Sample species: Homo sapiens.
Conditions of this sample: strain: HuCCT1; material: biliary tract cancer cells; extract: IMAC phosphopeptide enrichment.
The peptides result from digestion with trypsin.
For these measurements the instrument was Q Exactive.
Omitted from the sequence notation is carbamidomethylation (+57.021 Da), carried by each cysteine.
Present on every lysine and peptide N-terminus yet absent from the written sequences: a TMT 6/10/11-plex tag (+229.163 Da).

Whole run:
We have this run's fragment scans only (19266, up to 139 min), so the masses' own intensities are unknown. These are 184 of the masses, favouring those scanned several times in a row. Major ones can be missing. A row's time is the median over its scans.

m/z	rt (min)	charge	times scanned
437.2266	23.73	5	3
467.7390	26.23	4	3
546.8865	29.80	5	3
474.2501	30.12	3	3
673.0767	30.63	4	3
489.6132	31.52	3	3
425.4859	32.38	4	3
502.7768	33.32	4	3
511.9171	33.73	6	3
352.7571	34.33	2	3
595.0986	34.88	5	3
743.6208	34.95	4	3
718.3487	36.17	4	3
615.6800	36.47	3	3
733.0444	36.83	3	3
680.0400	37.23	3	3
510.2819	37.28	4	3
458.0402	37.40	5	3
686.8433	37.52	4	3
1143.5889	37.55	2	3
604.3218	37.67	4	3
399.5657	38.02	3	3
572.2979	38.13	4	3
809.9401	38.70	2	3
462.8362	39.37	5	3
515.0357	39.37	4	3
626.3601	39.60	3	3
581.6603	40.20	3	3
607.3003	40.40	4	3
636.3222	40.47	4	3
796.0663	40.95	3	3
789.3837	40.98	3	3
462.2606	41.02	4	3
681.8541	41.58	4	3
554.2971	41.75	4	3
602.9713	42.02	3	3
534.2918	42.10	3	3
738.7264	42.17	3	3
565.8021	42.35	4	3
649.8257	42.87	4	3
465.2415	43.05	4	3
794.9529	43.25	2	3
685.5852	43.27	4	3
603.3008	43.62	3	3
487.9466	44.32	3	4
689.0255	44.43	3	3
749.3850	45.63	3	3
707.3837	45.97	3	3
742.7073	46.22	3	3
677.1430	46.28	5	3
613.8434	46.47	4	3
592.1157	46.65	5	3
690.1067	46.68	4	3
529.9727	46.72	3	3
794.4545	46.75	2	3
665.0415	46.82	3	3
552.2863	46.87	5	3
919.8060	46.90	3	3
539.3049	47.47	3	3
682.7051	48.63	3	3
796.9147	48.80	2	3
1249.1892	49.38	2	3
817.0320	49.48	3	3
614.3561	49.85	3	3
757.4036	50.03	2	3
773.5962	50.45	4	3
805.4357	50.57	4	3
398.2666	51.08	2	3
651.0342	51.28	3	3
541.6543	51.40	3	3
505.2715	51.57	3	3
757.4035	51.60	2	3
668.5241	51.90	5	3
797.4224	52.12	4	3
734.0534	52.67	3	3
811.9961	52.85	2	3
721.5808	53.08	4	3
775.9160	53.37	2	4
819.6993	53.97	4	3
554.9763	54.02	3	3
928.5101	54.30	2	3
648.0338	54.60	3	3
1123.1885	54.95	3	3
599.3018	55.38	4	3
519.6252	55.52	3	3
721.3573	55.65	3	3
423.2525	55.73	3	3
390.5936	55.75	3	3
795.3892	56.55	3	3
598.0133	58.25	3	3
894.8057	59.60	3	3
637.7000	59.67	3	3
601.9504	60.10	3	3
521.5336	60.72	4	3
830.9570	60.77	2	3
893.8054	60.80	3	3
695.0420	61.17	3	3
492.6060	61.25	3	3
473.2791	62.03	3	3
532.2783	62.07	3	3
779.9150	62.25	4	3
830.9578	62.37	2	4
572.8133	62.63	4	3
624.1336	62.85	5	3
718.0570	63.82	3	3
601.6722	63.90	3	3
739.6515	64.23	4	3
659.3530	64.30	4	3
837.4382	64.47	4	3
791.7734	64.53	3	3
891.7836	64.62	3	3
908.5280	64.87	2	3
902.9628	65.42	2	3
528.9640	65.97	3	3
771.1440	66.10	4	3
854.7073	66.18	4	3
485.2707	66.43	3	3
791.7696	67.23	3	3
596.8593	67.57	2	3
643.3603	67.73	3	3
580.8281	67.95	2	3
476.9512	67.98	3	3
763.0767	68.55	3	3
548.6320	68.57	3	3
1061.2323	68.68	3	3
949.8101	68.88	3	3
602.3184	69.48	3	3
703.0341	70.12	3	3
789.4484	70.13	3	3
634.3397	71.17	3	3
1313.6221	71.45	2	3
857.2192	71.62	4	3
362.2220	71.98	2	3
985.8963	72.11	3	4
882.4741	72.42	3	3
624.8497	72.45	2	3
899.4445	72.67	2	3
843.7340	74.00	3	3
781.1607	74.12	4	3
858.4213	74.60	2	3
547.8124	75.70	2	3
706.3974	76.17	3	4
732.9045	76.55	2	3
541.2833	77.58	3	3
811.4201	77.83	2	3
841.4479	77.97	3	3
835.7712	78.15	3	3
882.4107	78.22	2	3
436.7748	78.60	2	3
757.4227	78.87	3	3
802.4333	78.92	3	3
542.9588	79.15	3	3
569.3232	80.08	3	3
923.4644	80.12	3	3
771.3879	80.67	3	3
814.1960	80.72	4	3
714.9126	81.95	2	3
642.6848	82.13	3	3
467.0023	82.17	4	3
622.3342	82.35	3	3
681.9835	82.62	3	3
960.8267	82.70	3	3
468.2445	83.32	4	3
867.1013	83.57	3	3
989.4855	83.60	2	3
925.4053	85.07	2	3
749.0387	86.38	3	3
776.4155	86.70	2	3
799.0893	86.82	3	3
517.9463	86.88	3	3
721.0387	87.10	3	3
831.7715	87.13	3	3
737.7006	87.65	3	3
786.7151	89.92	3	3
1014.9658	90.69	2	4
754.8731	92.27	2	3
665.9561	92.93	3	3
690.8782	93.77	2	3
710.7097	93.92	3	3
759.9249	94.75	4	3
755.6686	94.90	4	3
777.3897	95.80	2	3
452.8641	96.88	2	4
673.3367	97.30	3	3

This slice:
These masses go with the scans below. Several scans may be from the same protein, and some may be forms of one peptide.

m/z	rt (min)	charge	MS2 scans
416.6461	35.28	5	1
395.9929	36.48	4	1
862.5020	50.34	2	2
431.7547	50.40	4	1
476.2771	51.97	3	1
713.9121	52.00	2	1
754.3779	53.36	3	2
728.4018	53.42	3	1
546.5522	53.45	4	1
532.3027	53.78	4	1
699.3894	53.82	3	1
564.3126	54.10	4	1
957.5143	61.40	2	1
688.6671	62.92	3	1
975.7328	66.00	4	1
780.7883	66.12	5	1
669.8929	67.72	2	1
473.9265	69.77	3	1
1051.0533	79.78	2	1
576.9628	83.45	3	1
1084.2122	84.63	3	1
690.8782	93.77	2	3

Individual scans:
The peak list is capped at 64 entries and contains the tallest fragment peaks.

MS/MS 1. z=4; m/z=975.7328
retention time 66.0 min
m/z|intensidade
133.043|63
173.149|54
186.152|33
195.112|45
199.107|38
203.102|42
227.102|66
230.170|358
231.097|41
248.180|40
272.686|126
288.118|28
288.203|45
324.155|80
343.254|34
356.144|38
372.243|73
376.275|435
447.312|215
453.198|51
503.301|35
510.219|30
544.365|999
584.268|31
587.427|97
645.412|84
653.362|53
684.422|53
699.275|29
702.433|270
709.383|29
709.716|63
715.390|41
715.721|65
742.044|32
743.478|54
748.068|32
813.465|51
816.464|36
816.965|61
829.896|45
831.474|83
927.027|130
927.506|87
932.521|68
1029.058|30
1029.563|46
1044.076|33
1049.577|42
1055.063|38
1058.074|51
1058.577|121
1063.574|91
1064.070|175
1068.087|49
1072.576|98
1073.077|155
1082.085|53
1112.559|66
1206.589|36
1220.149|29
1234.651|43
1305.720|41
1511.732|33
Explained peaks: 133.043 is imm(C(cam)) | 195.112 is internal-PP | 199.107 is internal-TP | 203.102 is internal-TE-CO | 227.102 is internal-PE | 230.170 is whole tag | 231.097 is internal-TE | 272.686 is y3++ | 288.118 is internal-TEG | 324.155 is internal-PPE | 356.144 is internal-PEE | 372.243 is b3-H3PO4++ | 376.275 is y1 | 447.312 is y2 | 453.198 is internal-PPEE | 510.219 is internal-PPEEG | 544.365 is y3 | 587.427 is b1 | 645.412 is y4 | 653.362 is b8-H3PO4++ | 684.422 is y5-H2O | 702.433 is y5 | 743.478 is b3-H3PO4 | 813.465 is a3 | 816.464 is b11-H3PO4++ | 816.965 is b11-H3PO4++ isotope | 829.896 is y14++ | 831.474 is y6 | 932.521 is y7 | 1029.058 is b16-H3PO4++ | 1029.563 is b16-H3PO4++ isotope | 1072.576 is b17-H3PO4++ | 1073.077 is b17-H3PO4++ isotope | 1112.559 is b17-H2O++ | 1206.589 is y10 | 1305.720 is b8-H3PO4
Best candidate: KSS(ph)FNVSDVARPEAAGSPPEEGGCTEGTPAK, 50%; KS(ph)SFNVSDVARPEAAGSPPEEGGCTEGTPAK, 30%
Localization is not certain.
From: Rho GTPase-activating protein 45 (ARHGAP45, Q92619)

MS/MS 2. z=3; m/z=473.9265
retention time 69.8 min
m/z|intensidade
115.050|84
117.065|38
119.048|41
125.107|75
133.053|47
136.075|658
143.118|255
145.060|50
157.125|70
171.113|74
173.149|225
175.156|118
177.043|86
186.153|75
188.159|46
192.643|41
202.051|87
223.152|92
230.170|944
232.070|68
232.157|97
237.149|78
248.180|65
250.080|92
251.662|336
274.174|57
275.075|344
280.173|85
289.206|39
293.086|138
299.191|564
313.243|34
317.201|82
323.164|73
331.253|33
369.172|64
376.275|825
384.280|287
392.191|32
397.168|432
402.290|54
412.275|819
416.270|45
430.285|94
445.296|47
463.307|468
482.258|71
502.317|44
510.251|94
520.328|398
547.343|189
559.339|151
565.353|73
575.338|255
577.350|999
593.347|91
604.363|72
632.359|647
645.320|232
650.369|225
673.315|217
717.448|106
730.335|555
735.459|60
Explained peaks: 115.050 is internal-GG | 117.065 is internal-GS-CO | 136.075 is imm(Y) | 143.118 is internal-GL-CO | 145.060 is internal-GS | 171.113 is internal-GL | 223.152 is y2-H2O++ | 230.170 is whole tag | 232.157 is y2++ | 251.662 is y3-H2O++ | 280.173 is y4-H2O++ | 369.172 is a1 | 376.275 is y1 | 397.168 is b1 | 412.275 is b2-H3PO4 | 445.296 is y2-H2O | 463.307 is y2 | 482.258 is a2 | 502.317 is y3-H2O | 510.251 is b2 | 520.328 is y3 | 559.339 is y4-H2O | 575.338 is b3-H3PO4 | 577.350 is y4 | 632.359 is b4-H3PO4 | 645.320 is a3 | 673.315 is b3 | 730.335 is b4
Best candidate: S(ph)LYGLGGSK, 99%
From: Keratin, type II cytoskeletal 6A (KRT6A, P02538) (or a close relative), a common contaminant

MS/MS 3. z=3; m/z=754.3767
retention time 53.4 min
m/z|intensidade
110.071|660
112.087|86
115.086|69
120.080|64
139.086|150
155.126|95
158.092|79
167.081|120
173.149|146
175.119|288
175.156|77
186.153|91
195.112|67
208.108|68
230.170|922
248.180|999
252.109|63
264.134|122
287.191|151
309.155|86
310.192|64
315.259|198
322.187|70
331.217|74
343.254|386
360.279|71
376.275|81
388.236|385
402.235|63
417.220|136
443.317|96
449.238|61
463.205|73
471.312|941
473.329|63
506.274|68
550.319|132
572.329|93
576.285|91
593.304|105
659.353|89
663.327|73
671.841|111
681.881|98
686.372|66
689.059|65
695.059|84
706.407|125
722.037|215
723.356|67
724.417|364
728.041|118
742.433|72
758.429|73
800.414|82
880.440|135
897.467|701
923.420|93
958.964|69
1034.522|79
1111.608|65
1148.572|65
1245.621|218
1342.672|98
Explained peaks: 110.071 is imm(H) | 112.087 is imm(R-NH3) | 120.080 is imm(F) | 158.092 is y1-NH3 | 175.119 is y1 | 195.112 is internal-PP | 230.170 is whole tag | 252.109 is internal-NH | 309.155 is internal-PPN | 315.259 is a1 | 322.187 is y2 | 343.254 is b1 | 443.317 is a2 | 449.238 is y7++ | 463.205 is internal-NHPN | 471.312 is b2 | 572.329 is y4 | 576.285 is internal-PNNHL | 663.327 is y11-NH3++ | 671.841 is y11++ | 686.372 is y5 | 723.356 is internal-PNNHLF | 724.417 is b5-H3PO4 | 800.414 is y6 | 880.440 is y7-NH3 | 897.467 is y7 | 1034.522 is y8 | 1148.572 is y9 | 1245.621 is y10 | 1342.672 is y11
Best candidate: IQPSS(ph)PPPNHPNNHLFR, 65%; IQPS(ph)SPPPNHPNNHLFR, 30%
Localization is not certain.
From: Serine/threonine-protein kinase SIK3 (SIK3, Q9Y2K2)

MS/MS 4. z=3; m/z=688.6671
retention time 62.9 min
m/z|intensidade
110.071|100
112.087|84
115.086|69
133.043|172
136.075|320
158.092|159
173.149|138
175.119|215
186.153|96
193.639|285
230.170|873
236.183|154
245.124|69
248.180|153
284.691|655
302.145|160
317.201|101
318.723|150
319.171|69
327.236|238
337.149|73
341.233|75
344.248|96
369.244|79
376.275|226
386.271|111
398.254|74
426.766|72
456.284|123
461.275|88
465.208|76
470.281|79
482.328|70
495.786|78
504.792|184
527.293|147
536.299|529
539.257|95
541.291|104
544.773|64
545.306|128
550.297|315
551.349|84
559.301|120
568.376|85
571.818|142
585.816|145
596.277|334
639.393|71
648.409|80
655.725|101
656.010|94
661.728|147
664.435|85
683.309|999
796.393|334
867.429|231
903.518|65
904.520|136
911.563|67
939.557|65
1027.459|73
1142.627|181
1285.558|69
Explained peaks: 112.087 is imm(R-NH3) | 133.043 is imm(C(cam)) | 136.075 is imm(Y) | 158.092 is y1-NH3 | 175.119 is y1 | 193.639 is b1++ | 230.170 is whole tag | 245.124 is y2-NH3 | 284.691 is b3-H3PO4++ | 302.145 is y3-NH3 | 319.171 is y3 | 341.233 is b4-H3PO4++ | 386.271 is b1 | 398.254 is b6-H3PO4++ | 426.766 is b7-H3PO4++ | 465.208 is y4-NH3 | 470.281 is b8-H3PO4++ | 482.328 is b2-NH3 | 539.257 is y5 | 550.297 is b9-H3PO4++ | 568.376 is b3-H3PO4 | 585.816 is b10-H3PO4++ | 596.277 is y6 | 656.010 is parent-H3PO4+++ | 683.309 is y7 | 796.393 is y8 | 867.429 is y9 | 939.557 is b8-H3PO4 | 1027.459 is y10 | 1285.558 is y14
Best candidate: RIS(ph)IGGGSCAISGGYGSR, 99%
From: Keratin, type II cytoskeletal 6A (KRT6A, P02538) (or a close relative), a common contaminant

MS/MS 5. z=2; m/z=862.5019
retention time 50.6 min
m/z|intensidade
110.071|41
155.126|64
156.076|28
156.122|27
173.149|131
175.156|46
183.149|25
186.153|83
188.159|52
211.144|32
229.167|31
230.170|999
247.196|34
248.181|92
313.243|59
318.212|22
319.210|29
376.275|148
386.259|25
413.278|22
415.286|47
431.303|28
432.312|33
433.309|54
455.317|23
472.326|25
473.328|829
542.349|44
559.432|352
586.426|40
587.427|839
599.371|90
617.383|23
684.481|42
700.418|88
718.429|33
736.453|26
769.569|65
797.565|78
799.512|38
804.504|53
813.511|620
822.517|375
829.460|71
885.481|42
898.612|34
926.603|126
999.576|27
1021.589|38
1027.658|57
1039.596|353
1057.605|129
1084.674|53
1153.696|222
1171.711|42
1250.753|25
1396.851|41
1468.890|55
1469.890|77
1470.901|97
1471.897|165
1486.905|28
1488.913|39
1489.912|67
Explained peaks: 183.149 is internal-PI-CO | 211.144 is internal-PI | 230.170 is whole tag | 376.275 is y1 | 455.317 is y2-H2O | 473.328 is y2 | 542.349 is y3-H3PO4 | 559.432 is a1 | 587.427 is b1 | 599.371 is y4-H3PO4 | 684.481 is b2 | 700.418 is y5-H3PO4 | 769.569 is a3 | 797.565 is b3 | 813.511 is parent-H3PO4++ | 829.460 is y6-H3PO4 | 898.612 is a4 | 926.603 is b4 | 1027.658 is b5 | 1039.596 is y8-H3PO4 | 1084.674 is b6 | 1153.696 is b7-H3PO4 | 1250.753 is b8-H3PO4
Best candidate: KPIETGS(ph)PK, 99%
From: Serine/arginine-rich splicing factor 11 (SRSF11, Q05519)

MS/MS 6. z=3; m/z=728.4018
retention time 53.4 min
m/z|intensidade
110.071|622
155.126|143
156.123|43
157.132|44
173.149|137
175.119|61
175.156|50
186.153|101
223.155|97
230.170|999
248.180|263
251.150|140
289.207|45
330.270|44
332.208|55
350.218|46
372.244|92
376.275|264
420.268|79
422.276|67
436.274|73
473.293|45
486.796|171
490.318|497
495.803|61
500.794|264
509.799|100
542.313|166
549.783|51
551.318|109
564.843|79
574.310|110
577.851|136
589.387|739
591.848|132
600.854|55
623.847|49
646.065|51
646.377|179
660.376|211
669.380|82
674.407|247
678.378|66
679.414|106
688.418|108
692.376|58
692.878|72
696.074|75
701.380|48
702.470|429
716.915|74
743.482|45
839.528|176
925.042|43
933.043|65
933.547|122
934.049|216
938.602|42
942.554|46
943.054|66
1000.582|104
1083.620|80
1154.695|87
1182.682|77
Explained peaks: 110.071 is imm(H) | 223.155 is internal-HL-CO | 230.170 is whole tag | 251.150 is internal-HL | 350.218 is internal-VHL | 372.244 is b3-H3PO4++ | 376.275 is y1 | 420.268 is y5++ | 436.274 is b4-H3PO4++ | 473.293 is y2-NH3 | 490.318 is y2 | 500.794 is b5-H3PO4++ | 549.783 is b5++ | 574.310 is b6-H3PO4++ | 589.387 is y3 | 623.847 is b7-H3PO4++ | 692.376 is b8-H3PO4++ | 692.878 is b8-H3PO4++ isotope | 702.470 is y4 | 743.482 is b3-H3PO4 | 839.528 is y5 | 938.602 is y6 | 1000.582 is b5-H3PO4
Best candidate: S(ph)KSQEM(ox)VHLVNK, 55%; SKS(ph)QEM(ox)VHLVNK, 40%
Localization is not certain.
From: CD44 antigen (CD44, P16070)

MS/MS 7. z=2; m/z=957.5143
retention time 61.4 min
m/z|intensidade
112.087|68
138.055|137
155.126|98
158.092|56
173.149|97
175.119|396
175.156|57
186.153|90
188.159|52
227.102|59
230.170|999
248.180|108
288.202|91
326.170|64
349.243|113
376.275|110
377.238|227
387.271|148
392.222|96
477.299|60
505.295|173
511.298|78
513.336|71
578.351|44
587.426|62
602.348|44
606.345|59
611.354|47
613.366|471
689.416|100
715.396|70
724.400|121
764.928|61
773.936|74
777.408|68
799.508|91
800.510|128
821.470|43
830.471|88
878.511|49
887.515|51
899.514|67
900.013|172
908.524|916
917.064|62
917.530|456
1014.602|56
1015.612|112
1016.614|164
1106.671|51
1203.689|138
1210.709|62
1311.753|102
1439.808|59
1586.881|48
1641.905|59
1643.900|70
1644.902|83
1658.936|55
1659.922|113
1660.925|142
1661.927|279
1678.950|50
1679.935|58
Explained peaks: 112.087 is imm(R-NH3) | 158.092 is y1-NH3 | 175.119 is y1 | 227.102 is internal-PE | 230.170 is whole tag | 288.202 is y2 | 326.170 is internal-PEV | 349.243 is a1 | 377.238 is b1 | 387.271 is y3 | 477.299 is a2 | 505.295 is b2 | 578.351 is a3 | 602.348 is b7-H3PO4++ | 606.345 is b3 | 613.366 is y5 | 715.396 is b9-H3PO4++ | 764.928 is b10-H3PO4++ | 777.408 is b5 | 821.470 is b11-H3PO4++ | 908.524 is parent-H3PO4++ | 1203.689 is b7-H3PO4 | 1210.709 is y9-H3PO4 | 1311.753 is y10-H3PO4 | 1439.808 is y11-H3PO4
Best candidate: FQTGNKS(ph)PEVLR, 99%
From: Chloride channel CLIC-like protein 1 (CLCC1, Q96S66)

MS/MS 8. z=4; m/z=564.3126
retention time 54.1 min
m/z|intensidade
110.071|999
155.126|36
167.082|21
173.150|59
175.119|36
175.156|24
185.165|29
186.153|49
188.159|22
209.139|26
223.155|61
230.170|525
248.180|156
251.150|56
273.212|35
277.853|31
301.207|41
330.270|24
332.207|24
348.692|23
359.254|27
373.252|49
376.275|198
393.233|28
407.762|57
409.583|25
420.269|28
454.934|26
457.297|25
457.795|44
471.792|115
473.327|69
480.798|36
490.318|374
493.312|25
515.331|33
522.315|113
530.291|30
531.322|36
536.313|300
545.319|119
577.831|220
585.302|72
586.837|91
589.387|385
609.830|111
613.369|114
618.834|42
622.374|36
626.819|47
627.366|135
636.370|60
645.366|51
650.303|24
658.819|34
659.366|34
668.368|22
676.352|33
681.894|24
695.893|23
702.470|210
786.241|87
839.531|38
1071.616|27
Explained peaks: 110.071 is imm(H) | 223.155 is internal-HL-CO | 230.170 is whole tag | 251.150 is internal-HL | 273.212 is a1 | 301.207 is b1 | 373.252 is b3++ | 376.275 is y1 | 407.762 is b4-H3PO4++ | 420.269 is y5++ | 471.792 is b5-H3PO4++ | 490.318 is y2 | 536.313 is b6-H3PO4++ | 585.302 is b6++ | 589.387 is y3 | 609.830 is b7-H3PO4++ | 650.303 is b7-NH3++ | 658.819 is b7++ | 659.366 is b8-H3PO4++ | 702.470 is y4 | 839.531 is y5 | 1071.616 is b6-H3PO4
Best candidate: ASKS(ph)QEM(ox)VHLVNK, 90%; AS(ph)KSQEM(ox)VHLVNK, 10%
Localization is not certain.
From: CD44 antigen (CD44, P16070)

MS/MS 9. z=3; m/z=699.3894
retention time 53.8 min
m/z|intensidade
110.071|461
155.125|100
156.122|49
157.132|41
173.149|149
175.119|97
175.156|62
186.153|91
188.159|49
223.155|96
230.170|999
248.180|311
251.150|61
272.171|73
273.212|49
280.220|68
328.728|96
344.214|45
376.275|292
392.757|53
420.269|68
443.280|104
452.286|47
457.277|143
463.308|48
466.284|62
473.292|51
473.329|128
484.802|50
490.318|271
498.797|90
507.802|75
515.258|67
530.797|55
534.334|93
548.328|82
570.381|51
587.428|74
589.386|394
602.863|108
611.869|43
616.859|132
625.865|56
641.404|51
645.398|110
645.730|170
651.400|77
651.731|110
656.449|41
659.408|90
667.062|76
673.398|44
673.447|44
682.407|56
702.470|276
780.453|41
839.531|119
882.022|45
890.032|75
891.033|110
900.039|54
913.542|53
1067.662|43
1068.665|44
Against scan 8, this peptide measures about 158.07 Da lighter. Shared peaks include that scan's y1, y2, y3, y4, y5 and y5++.
Explained peaks: 110.071 is imm(H) | 230.170 is whole tag | 328.728 is b2-H3PO4++ | 376.275 is y1 | 392.757 is b3-H3PO4++ | 420.269 is y5++ | 457.277 is b4-H3PO4++ | 473.292 is y2-NH3 | 490.318 is y2 | 530.797 is b5-H3PO4++ | 587.428 is b1 | 589.386 is y3 | 656.449 is b2-H3PO4 | 702.470 is y4 | 839.531 is y5 | 913.542 is b4-H3PO4
Best candidate: KS(ph)QEM(ox)VHLVNK, 99%
From: CD44 antigen (CD44, P16070)

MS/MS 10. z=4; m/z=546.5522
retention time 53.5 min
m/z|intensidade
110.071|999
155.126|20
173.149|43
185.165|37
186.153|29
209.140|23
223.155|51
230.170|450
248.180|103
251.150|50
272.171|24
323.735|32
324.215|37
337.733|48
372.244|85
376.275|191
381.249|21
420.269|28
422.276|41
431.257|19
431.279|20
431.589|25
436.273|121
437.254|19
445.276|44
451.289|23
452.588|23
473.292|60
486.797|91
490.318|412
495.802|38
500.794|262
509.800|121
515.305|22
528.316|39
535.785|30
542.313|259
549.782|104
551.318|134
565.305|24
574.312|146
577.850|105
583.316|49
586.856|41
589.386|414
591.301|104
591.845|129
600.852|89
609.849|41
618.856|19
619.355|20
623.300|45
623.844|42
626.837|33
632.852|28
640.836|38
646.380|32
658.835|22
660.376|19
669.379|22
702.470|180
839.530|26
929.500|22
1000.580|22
Against scan 8, the neutral mass is about 71.04 Da lighter. Shared peaks include that scan's y1, y2, y3, y4, y5 and y5++. Shifted by that mass, divided by the ion's charge: that scan's b3++ to 337.733 (b2++ here), b6++ to 549.782 (b5++ here), b7++ to 623.300 (b6++ here).
Explained peaks: 110.071 is imm(H) | 223.155 is internal-HL-CO | 230.170 is whole tag | 251.150 is internal-HL | 337.733 is b2++ | 372.244 is b3-H3PO4++ | 376.275 is y1 | 420.269 is y5++ | 436.273 is b4-H3PO4++ | 473.292 is y2-NH3 | 490.318 is y2 | 500.794 is b5-H3PO4++ | 549.782 is b5++ | 574.312 is b6-H3PO4++ | 589.386 is y3 | 623.300 is b6++ | 623.844 is b7-H3PO4++ | 702.470 is y4 | 839.530 is y5 | 1000.580 is b5-H3PO4
Best candidate: SKS(ph)QEM(ox)VHLVNK, 75%; S(ph)KSQEM(ox)VHLVNK, 20%
Localization is not certain.
From: CD44 antigen (CD44, P16070)

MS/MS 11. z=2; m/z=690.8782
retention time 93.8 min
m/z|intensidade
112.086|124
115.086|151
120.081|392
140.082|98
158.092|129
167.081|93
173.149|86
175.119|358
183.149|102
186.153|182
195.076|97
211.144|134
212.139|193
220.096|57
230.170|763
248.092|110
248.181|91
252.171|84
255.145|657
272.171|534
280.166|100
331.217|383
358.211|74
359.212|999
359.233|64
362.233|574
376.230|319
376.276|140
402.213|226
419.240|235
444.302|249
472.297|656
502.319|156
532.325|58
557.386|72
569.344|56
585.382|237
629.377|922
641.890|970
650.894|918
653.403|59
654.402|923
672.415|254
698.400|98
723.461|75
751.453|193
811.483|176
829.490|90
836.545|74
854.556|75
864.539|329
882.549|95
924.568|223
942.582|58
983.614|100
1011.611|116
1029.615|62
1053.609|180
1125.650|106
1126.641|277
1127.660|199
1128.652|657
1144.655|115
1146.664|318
Explained peaks: 112.086 is imm(R-NH3) | 120.081 is imm(F) | 158.092 is y1-NH3 | 175.119 is y1 | 183.149 is internal-PL-CO | 211.144 is internal-PL | 230.170 is whole tag | 255.145 is y2-NH3 | 272.171 is y2 | 331.217 is a1 | 358.211 is internal-PLF | 359.212 is b1 | 402.213 is y3-NH3 | 419.240 is y3 | 444.302 is a2 | 472.297 is b2 | 532.325 is y4 | 557.386 is a3 | 585.382 is b3 | 629.377 is y5 | 641.890 is parent-H3PO4++ | 654.402 is b4-H3PO4 | 698.400 is y6-H3PO4 | 751.453 is b5-H3PO4 | 811.483 is y7-H3PO4 | 864.539 is b6-H3PO4 | 924.568 is y8-H3PO4 | 1011.611 is b7-H3PO4
Best candidate: EILS(ph)PLFPR, 99%
From: Protein TASOR 2 (TASOR2, Q5VWN6)

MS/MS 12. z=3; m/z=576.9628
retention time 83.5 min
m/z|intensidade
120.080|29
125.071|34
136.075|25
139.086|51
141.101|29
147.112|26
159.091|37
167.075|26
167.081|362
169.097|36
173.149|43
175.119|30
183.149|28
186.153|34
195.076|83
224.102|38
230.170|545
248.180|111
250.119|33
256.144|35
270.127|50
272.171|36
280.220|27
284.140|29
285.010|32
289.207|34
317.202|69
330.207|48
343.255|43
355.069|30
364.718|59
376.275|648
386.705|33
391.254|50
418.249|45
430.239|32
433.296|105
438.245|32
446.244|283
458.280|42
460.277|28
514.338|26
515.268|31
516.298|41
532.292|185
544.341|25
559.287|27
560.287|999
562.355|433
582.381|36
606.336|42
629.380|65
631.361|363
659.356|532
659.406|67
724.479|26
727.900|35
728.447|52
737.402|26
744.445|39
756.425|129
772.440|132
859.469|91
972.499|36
Explained peaks: 159.091 is imm(W) | 230.170 is whole tag | 256.144 is internal-PW-CO | 284.140 is internal-PW | 289.207 is a1 | 317.202 is b1 | 330.207 is y3++ | 364.718 is y4-H3PO4++ | 376.275 is y1 | 418.249 is a2 | 430.239 is y5-H3PO4++ | 446.244 is b2 | 532.292 is a3 | 544.341 is y2-H2O | 560.287 is b3 | 562.355 is y2 | 631.361 is a4 | 659.356 is b4 | 659.406 is y3 | 744.445 is a5 | 772.440 is b5 | 859.469 is y5-H3PO4 | 972.499 is b7-H3PO4
Best candidate: SENVLMS(ph)PWK, 99%
From: Protein TASOR 2 (TASOR2, Q5VWN6)

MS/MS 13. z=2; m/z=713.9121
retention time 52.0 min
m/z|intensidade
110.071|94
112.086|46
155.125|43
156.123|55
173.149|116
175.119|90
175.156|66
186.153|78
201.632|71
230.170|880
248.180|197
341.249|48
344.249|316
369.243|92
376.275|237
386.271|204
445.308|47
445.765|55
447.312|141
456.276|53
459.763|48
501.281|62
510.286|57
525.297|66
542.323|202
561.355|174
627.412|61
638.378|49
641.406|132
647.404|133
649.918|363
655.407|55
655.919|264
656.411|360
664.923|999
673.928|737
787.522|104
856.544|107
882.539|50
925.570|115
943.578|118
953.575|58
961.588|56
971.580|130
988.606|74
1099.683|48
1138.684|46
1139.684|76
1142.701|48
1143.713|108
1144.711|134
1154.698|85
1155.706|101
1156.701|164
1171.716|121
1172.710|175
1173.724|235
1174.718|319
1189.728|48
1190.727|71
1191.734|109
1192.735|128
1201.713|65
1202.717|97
Explained peaks: 112.086 is imm(R-NH3) | 230.170 is whole tag | 376.275 is y1 | 386.271 is b1 | 445.308 is a2 | 447.312 is y2 | 456.276 is b2-NH3 | 542.323 is b3-H3PO4 | 561.355 is y3 | 655.407 is b4-H3PO4 | 664.923 is parent-H3PO4++ | 787.522 is y5 | 856.544 is y6-H3PO4 | 882.539 is b6-H3PO4 | 943.578 is y7-H3PO4 | 953.575 is b7-H3PO4
Best candidate: RSS(ph)LLNAK, 95%
From: Rap guanine nucleotide exchange factor 6 (RAPGEF6, Q8TEU7) (or a close relative)

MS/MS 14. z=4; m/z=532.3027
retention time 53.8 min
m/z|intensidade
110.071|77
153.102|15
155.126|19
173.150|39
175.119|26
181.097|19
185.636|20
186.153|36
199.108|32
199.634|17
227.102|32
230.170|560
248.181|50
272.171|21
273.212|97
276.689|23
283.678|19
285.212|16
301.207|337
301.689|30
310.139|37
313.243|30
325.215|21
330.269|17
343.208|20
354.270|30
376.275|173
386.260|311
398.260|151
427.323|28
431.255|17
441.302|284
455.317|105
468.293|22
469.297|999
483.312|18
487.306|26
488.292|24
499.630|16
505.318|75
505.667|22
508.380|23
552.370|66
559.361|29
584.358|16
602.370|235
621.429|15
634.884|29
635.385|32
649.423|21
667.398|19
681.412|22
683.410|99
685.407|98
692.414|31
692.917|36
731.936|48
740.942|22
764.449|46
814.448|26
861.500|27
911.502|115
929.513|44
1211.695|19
Explained peaks: 199.108 is internal-PE-CO | 227.102 is internal-PE | 230.170 is whole tag | 273.212 is a1 | 301.207 is b1 | 301.689 is y3++ | 343.208 is y4-H3PO4++ | 376.275 is y1 | 398.260 is b2 | 427.323 is internal-PK-CO | 441.302 is a3 | 455.317 is internal-PK | 469.297 is b3 | 487.306 is y2-H2O | 488.292 is y2-NH3 | 505.318 is y2 | 552.370 is internal-PPK | 559.361 is b7++ | 584.358 is y3-H2O | 602.370 is y3 | 634.884 is y7-H3PO4++ | 635.385 is y7-H3PO4++ isotope | 649.423 is internal-PPPK | 681.412 is internal-PKPE | 683.410 is y8-H3PO4++ | 685.407 is y4-H3PO4 | 731.936 is y9-H3PO4++ | 814.448 is y5-H3PO4 | 911.502 is y6-H3PO4
Best candidate: APAPPPKPET(ph)PEK, 99%
From: Proline-rich protein 12 (PRR12, Q9ULL5)

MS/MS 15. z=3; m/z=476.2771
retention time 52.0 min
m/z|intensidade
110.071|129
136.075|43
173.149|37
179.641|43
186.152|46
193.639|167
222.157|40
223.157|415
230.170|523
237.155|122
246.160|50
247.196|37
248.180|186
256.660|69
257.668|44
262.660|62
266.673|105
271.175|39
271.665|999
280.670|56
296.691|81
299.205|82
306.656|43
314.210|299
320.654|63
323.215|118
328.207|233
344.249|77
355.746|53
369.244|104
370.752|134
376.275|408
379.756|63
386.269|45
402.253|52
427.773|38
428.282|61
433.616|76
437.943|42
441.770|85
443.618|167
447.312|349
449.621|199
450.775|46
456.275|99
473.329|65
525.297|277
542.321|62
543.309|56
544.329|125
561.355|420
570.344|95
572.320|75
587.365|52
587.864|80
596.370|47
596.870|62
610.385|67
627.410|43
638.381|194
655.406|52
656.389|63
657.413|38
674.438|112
Same neutral mass as scan 13, in a different charge state and at about the same time. Recurring here: scan 13's b1, y1, y2 and y3.
Explained peaks: 193.639 is b1++ | 230.170 is whole tag | 237.155 is b2++ | 271.665 is b3-H3PO4++ | 320.654 is b3++ | 328.207 is b4-H3PO4++ | 376.275 is y1 | 386.269 is b1 | 441.770 is b6-H3PO4++ | 443.618 is parent-H3PO4+++ | 447.312 is y2 | 456.275 is b2-NH3 | 542.321 is b3-H3PO4 | 544.329 is y3-NH3 | 561.355 is y3 | 655.406 is b4-H3PO4 | 657.413 is y4-NH3 | 674.438 is y4
Best candidate: RSS(ph)LLNAK, 70%; RSS(ph)ILNAK, 30%
The sequence fits with Ile and with Leu.
From: Rap guanine nucleotide exchange factor 6 (RAPGEF6, Q8TEU7) (or a close relative)

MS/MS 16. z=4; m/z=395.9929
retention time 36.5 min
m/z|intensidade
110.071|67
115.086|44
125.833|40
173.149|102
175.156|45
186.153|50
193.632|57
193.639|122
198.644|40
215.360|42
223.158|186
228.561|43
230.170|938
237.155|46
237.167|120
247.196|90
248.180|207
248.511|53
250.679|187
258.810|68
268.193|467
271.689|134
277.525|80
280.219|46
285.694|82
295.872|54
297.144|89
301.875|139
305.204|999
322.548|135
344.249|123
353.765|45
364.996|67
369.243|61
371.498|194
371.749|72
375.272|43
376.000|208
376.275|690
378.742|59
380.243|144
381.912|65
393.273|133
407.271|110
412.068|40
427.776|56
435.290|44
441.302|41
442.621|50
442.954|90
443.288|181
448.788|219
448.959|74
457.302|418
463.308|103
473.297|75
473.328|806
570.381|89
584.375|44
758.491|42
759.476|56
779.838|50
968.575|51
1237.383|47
Explained peaks: 193.639 is b1++ | 230.170 is whole tag | 237.155 is b2++ | 237.167 is y2++ | 277.525 is b3+++ | 285.694 is y3++ | 371.498 is parent-H3PO4++++ | 371.749 is parent-H3PO4++++ isotope | 376.275 is y1 | 407.271 is b3-NH3++ | 457.302 is b4-H3PO4++ | 473.297 is b2 | 473.328 is y2 | 570.381 is y3
Best candidate: RSKT(ph)PPK, 95%
From: Serine/arginine-rich splicing factor 11 (SRSF11, Q05519)

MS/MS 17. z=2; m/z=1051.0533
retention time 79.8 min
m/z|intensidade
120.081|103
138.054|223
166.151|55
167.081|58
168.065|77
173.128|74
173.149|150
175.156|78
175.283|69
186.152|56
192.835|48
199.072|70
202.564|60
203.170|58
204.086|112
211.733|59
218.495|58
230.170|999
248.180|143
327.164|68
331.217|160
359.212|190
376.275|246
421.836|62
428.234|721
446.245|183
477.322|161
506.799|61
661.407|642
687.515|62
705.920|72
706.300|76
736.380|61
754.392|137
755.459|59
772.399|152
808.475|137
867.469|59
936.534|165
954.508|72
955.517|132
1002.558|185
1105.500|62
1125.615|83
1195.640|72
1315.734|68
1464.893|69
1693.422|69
Explained peaks: 120.081 is imm(F) | 230.170 is whole tag | 327.164 is internal-PTQ | 331.217 is a1 | 359.212 is b1 | 376.275 is y1 | 428.234 is b2-H2O | 446.245 is b2 | 477.322 is y2 | 661.407 is y4 | 754.392 is b5-H2O | 772.399 is b5 | 808.475 is y5 | 867.469 is b6-H2O | 936.534 is y7 | 954.508 is b7-H3PO4 | 1195.640 is b10-H3PO4
Best candidate: ESPTQIS(ph)IGAFPSTK, 70%; ES(ph)PTQISIGAFPSTK, 15%; ESPT(ph)QISIGAFPSTK, 10%
Localization is not certain.
From: Protein TASOR 2 (TASOR2, Q5VWN6)

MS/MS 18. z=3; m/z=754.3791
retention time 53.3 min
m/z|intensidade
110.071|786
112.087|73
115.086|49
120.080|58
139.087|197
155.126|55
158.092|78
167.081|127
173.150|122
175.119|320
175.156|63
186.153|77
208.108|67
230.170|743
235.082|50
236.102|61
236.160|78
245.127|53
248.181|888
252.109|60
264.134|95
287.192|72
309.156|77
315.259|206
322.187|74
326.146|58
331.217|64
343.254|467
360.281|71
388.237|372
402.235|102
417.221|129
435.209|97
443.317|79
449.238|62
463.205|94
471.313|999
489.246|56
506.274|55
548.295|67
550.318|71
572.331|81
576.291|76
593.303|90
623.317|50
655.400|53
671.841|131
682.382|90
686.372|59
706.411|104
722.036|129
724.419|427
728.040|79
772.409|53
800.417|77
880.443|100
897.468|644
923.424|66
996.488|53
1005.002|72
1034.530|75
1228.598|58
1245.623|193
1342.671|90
Explained peaks: 110.071 is imm(H) | 112.087 is imm(R-NH3) | 120.080 is imm(F) | 158.092 is y1-NH3 | 175.119 is y1 | 230.170 is whole tag | 252.109 is internal-NH | 309.156 is internal-PPN | 315.259 is a1 | 322.187 is y2 | 326.146 is internal-PNN | 343.254 is b1 | 443.317 is a2 | 449.238 is y7++ | 463.205 is internal-NHPN | 471.313 is b2 | 572.331 is y4 | 576.291 is internal-PNNHL | 623.317 is y10++ | 655.400 is b4 | 671.841 is y11++ | 686.372 is y5 | 724.419 is b5-H3PO4 | 800.417 is y6 | 880.443 is y7-NH3 | 897.468 is y7 | 1034.530 is y8 | 1228.598 is y10-NH3 | 1245.623 is y10 | 1342.671 is y11
Best candidate: IQPSS(ph)PPPNHPNNHLFR, 95%
From: Serine/threonine-protein kinase SIK3 (SIK3, Q9Y2K2)

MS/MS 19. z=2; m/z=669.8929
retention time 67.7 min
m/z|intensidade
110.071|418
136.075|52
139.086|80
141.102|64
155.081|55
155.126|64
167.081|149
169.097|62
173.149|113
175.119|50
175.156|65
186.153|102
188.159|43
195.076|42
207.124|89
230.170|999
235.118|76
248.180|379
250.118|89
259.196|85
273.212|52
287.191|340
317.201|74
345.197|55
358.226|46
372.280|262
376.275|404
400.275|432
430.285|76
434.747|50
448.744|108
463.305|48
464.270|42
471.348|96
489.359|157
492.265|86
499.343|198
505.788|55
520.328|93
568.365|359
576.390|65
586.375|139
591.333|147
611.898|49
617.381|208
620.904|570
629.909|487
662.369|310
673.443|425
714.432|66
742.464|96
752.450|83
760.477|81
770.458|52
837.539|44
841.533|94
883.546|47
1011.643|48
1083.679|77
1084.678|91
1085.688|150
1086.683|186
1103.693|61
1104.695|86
Explained peaks: 230.170 is whole tag | 259.196 is a1 | 287.191 is b1 | 372.280 is a2 | 376.275 is y1 | 400.275 is b2 | 471.348 is a3 | 489.359 is y2 | 499.343 is b3 | 568.365 is b4-H3PO4 | 576.390 is y3 | 620.904 is parent-H3PO4++ | 673.443 is y4 | 742.464 is y5-H3PO4 | 752.450 is b6-H3PO4 | 841.533 is y6-H3PO4
Best candidate: GLVS(ph)PSLK, 98%
From: Serine/arginine-rich splicing factor 11 (SRSF11, Q05519)

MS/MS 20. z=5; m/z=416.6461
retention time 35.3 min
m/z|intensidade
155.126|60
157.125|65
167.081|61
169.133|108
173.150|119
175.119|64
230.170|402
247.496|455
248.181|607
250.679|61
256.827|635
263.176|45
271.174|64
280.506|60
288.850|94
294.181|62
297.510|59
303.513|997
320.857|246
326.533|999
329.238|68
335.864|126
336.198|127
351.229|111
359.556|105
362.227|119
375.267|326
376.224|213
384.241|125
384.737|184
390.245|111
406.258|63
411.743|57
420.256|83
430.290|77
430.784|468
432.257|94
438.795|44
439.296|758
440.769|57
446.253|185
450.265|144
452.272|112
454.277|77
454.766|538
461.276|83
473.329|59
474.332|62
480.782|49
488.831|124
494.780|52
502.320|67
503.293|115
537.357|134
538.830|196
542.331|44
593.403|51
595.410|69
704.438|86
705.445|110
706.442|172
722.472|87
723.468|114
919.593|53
Explained peaks: 175.119 is y1 | 230.170 is whole tag | 430.784 is y5++ | 446.253 is b2 | 494.780 is b5-NH3++ | 503.293 is y4
Best candidate: SESDKDVKQVTR, 90%
From: Serine/arginine-rich splicing factor 11 (SRSF11, Q05519)

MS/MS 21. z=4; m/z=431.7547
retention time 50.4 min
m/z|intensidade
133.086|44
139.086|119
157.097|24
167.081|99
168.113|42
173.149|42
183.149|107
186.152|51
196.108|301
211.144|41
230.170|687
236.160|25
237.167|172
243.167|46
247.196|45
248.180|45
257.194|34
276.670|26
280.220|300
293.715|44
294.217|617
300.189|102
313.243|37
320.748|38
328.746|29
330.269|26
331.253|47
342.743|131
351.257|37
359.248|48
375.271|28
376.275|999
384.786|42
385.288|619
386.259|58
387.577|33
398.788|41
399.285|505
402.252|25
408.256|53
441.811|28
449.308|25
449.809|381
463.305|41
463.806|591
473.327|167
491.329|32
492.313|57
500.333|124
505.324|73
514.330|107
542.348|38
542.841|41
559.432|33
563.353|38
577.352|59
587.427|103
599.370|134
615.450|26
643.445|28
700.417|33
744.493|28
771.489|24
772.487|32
The same neutral mass as scan 5, at another charge and at about the same time. The peaks in common include that scan's b1, y1 and y2.
Explained peaks: 183.149 is internal-PI-CO | 211.144 is internal-PI | 230.170 is whole tag | 237.167 is y2++ | 294.217 is b1++ | 300.189 is y4-H3PO4++ | 342.743 is b2++ | 359.248 is y1-NH3 | 376.275 is y1 | 399.285 is b3++ | 463.806 is b4++ | 473.327 is y2 | 505.324 is b5-H2O++ | 514.330 is b5++ | 542.348 is y3-H3PO4 | 542.841 is b6++ | 559.432 is a1 | 577.352 is b7-H3PO4++ | 587.427 is b1 | 599.370 is y4-H3PO4 | 700.417 is y5-H3PO4
Best candidate: KPIETGS(ph)PK, 99%
From: Serine/arginine-rich splicing factor 11 (SRSF11, Q05519)

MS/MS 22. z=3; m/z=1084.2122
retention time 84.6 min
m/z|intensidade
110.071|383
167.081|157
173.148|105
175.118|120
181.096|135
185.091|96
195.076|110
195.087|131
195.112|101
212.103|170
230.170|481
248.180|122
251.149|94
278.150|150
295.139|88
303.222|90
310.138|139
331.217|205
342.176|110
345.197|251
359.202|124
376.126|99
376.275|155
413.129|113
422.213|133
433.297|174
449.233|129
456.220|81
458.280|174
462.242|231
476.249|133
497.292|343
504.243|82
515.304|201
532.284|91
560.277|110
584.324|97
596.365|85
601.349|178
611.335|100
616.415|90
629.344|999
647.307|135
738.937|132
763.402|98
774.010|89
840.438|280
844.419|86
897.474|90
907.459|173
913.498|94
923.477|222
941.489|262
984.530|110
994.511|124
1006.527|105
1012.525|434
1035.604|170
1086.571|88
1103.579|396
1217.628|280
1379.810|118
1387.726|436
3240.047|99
Explained peaks: 110.071 is imm(H) | 167.081 is internal-PS-H2O | 175.118 is y1 | 185.091 is internal-PS | 195.087 is internal-HG | 195.112 is internal-PP | 212.103 is internal-NP | 230.170 is whole tag | 251.149 is internal-LH | 342.176 is y3-NH3 | 345.197 is b1 | 359.202 is y3 | 376.126 is internal-PPT(ph) | 422.213 is internal-HGIN | 456.220 is y4-NH3 | 458.280 is b2 | 497.292 is b3-H2O | 515.304 is b3 | 560.277 is y5 | 601.349 is a4 | 611.335 is b4-H2O | 629.344 is b4 | 647.307 is y6 | 840.438 is b6 | 907.459 is y8 | 923.477 is b7-H2O | 941.489 is b7 | 984.530 is a8 | 994.511 is b8-H2O | 1006.527 is y9 | 1012.525 is b8 | 1103.579 is y10 | 1217.628 is y11 | 1387.726 is y13
Best candidate: DLGNPNTAPPT(ph)PELHGINPVFLSSNPSR, 99%
From: Polyhomeotic-like protein 1 (PHC1, P78364)

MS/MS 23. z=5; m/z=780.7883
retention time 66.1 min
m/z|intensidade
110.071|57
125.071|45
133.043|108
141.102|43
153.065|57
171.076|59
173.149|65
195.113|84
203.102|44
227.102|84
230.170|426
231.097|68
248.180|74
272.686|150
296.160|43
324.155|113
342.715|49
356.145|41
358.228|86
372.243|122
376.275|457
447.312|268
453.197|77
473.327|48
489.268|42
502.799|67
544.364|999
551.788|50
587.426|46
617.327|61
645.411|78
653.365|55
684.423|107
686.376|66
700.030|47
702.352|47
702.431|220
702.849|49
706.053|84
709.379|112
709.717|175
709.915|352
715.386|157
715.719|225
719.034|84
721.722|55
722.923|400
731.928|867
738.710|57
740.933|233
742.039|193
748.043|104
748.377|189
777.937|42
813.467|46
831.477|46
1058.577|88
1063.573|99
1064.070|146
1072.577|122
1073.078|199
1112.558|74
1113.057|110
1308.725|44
Explained peaks: 133.043 is imm(C(cam)) | 230.170 is whole tag | 272.686 is y3++ | 324.155 is internal-PPE | 342.715 is y5-H2O++ | 356.145 is internal-PEE | 372.243 is b3-H3PO4++ | 376.275 is y1 | 447.312 is y2 | 453.197 is internal-PPEE | 502.799 is b5-H3PO4++ | 544.364 is y3 | 551.788 is b5++ | 587.426 is b1 | 645.411 is y4 | 653.365 is b8-H3PO4++ | 684.423 is y5-H2O | 700.030 is b15+++ | 702.352 is b8++ | 702.431 is y5 | 702.849 is b8++ isotope | 719.034 is b16+++ | 748.043 is b17+++ | 748.377 is b17+++ isotope | 813.467 is a3 | 831.477 is y6 | 1072.577 is b17-H3PO4++ | 1073.078 is b17-H3PO4++ isotope | 1112.558 is b17-H2O++ | 1113.057 is b17-NH3++
Best candidate: KSS(ph)FNVSDVARPEAAGSPPEEGGCTEGTPAK, 60%; KS(ph)SFNVSDVARPEAAGSPPEEGGCTEGTPAK, 30%
Localization is not certain.
From: Rho GTPase-activating protein 45 (ARHGAP45, Q92619)

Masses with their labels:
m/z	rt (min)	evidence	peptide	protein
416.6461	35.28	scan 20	SESDKDVKQVTR	SRSF11
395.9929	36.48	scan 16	RSKT(ph)PPK	SRSF11
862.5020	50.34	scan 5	KPIETGS(ph)PK	SRSF11
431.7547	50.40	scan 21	KPIETGS(ph)PK	SRSF11
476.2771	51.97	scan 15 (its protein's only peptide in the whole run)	RSS(ph)LLNAK (I or L uncertain)	RAPGEF6 (or a close relative) (rests on one peptide)
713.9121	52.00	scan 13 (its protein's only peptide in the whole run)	RSS(ph)LLNAK	RAPGEF6 (or a close relative) (rests on one peptide)
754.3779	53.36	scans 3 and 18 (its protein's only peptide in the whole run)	IQPSS(ph)PPPNHPNNHLFR	SIK3 (rests on one peptide)
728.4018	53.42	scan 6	S(ph)KSQEM(ox)VHLVNK (site uncertain)	CD44
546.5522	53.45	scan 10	SKS(ph)QEM(ox)VHLVNK (site uncertain)	CD44
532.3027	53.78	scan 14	APAPPPKPET(ph)PEK	PRR12
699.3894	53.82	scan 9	KS(ph)QEM(ox)VHLVNK	CD44
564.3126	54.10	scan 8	ASKS(ph)QEM(ox)VHLVNK (site uncertain)	CD44
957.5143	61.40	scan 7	FQTGNKS(ph)PEVLR	CLCC1
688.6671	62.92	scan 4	RIS(ph)IGGGSCAISGGYGSR	KRT6A (or a close relative), a contaminant
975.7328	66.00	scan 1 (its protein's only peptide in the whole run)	KSS(ph)FNVSDVARPEAAGSPPEEGGCTEGTPAK (site uncertain)	ARHGAP45 (rests on one peptide)
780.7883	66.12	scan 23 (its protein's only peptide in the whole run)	KSS(ph)FNVSDVARPEAAGSPPEEGGCTEGTPAK (site uncertain)	ARHGAP45 (rests on one peptide)
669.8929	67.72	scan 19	GLVS(ph)PSLK	SRSF11
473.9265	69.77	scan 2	S(ph)LYGLGGSK	KRT6A (or a close relative), a contaminant
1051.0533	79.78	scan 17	ESPTQIS(ph)IGAFPSTK (site uncertain)	TASOR2
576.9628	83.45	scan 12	SENVLMS(ph)PWK	TASOR2
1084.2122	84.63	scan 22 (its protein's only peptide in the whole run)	DLGNPNTAPPT(ph)PELHGINPVFLSSNPSR	PHC1 (rests on one peptide)
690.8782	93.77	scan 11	EILS(ph)PLFPR	TASOR2

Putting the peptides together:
- Scans 2 and 4: 2 peptides of Keratin, type II cytoskeletal 6A (KRT6A, P02538), a common contaminant. These scans cover residues 60-86 of its 564 residues. Each could also come from a close relative.
- Scans 5, 16, 19, 20 and 21: 4 peptides of Serine/arginine-rich splicing factor 11 (SRSF11, Q05519). These scans cover residues 204-211, 322-328, 412-423 and 443-451 of its 484 residues.
- Scans 6, 8, 9 and 10: 3 peptides of CD44 antigen (CD44, P16070). These scans cover residues 703-715 of its 742 residues.
- Scans 11, 12 and 17: 3 peptides of Protein TASOR 2 (TASOR2, Q5VWN6). These scans cover residues 13-22, 672-680 and 2008-2022 of its 2430 residues.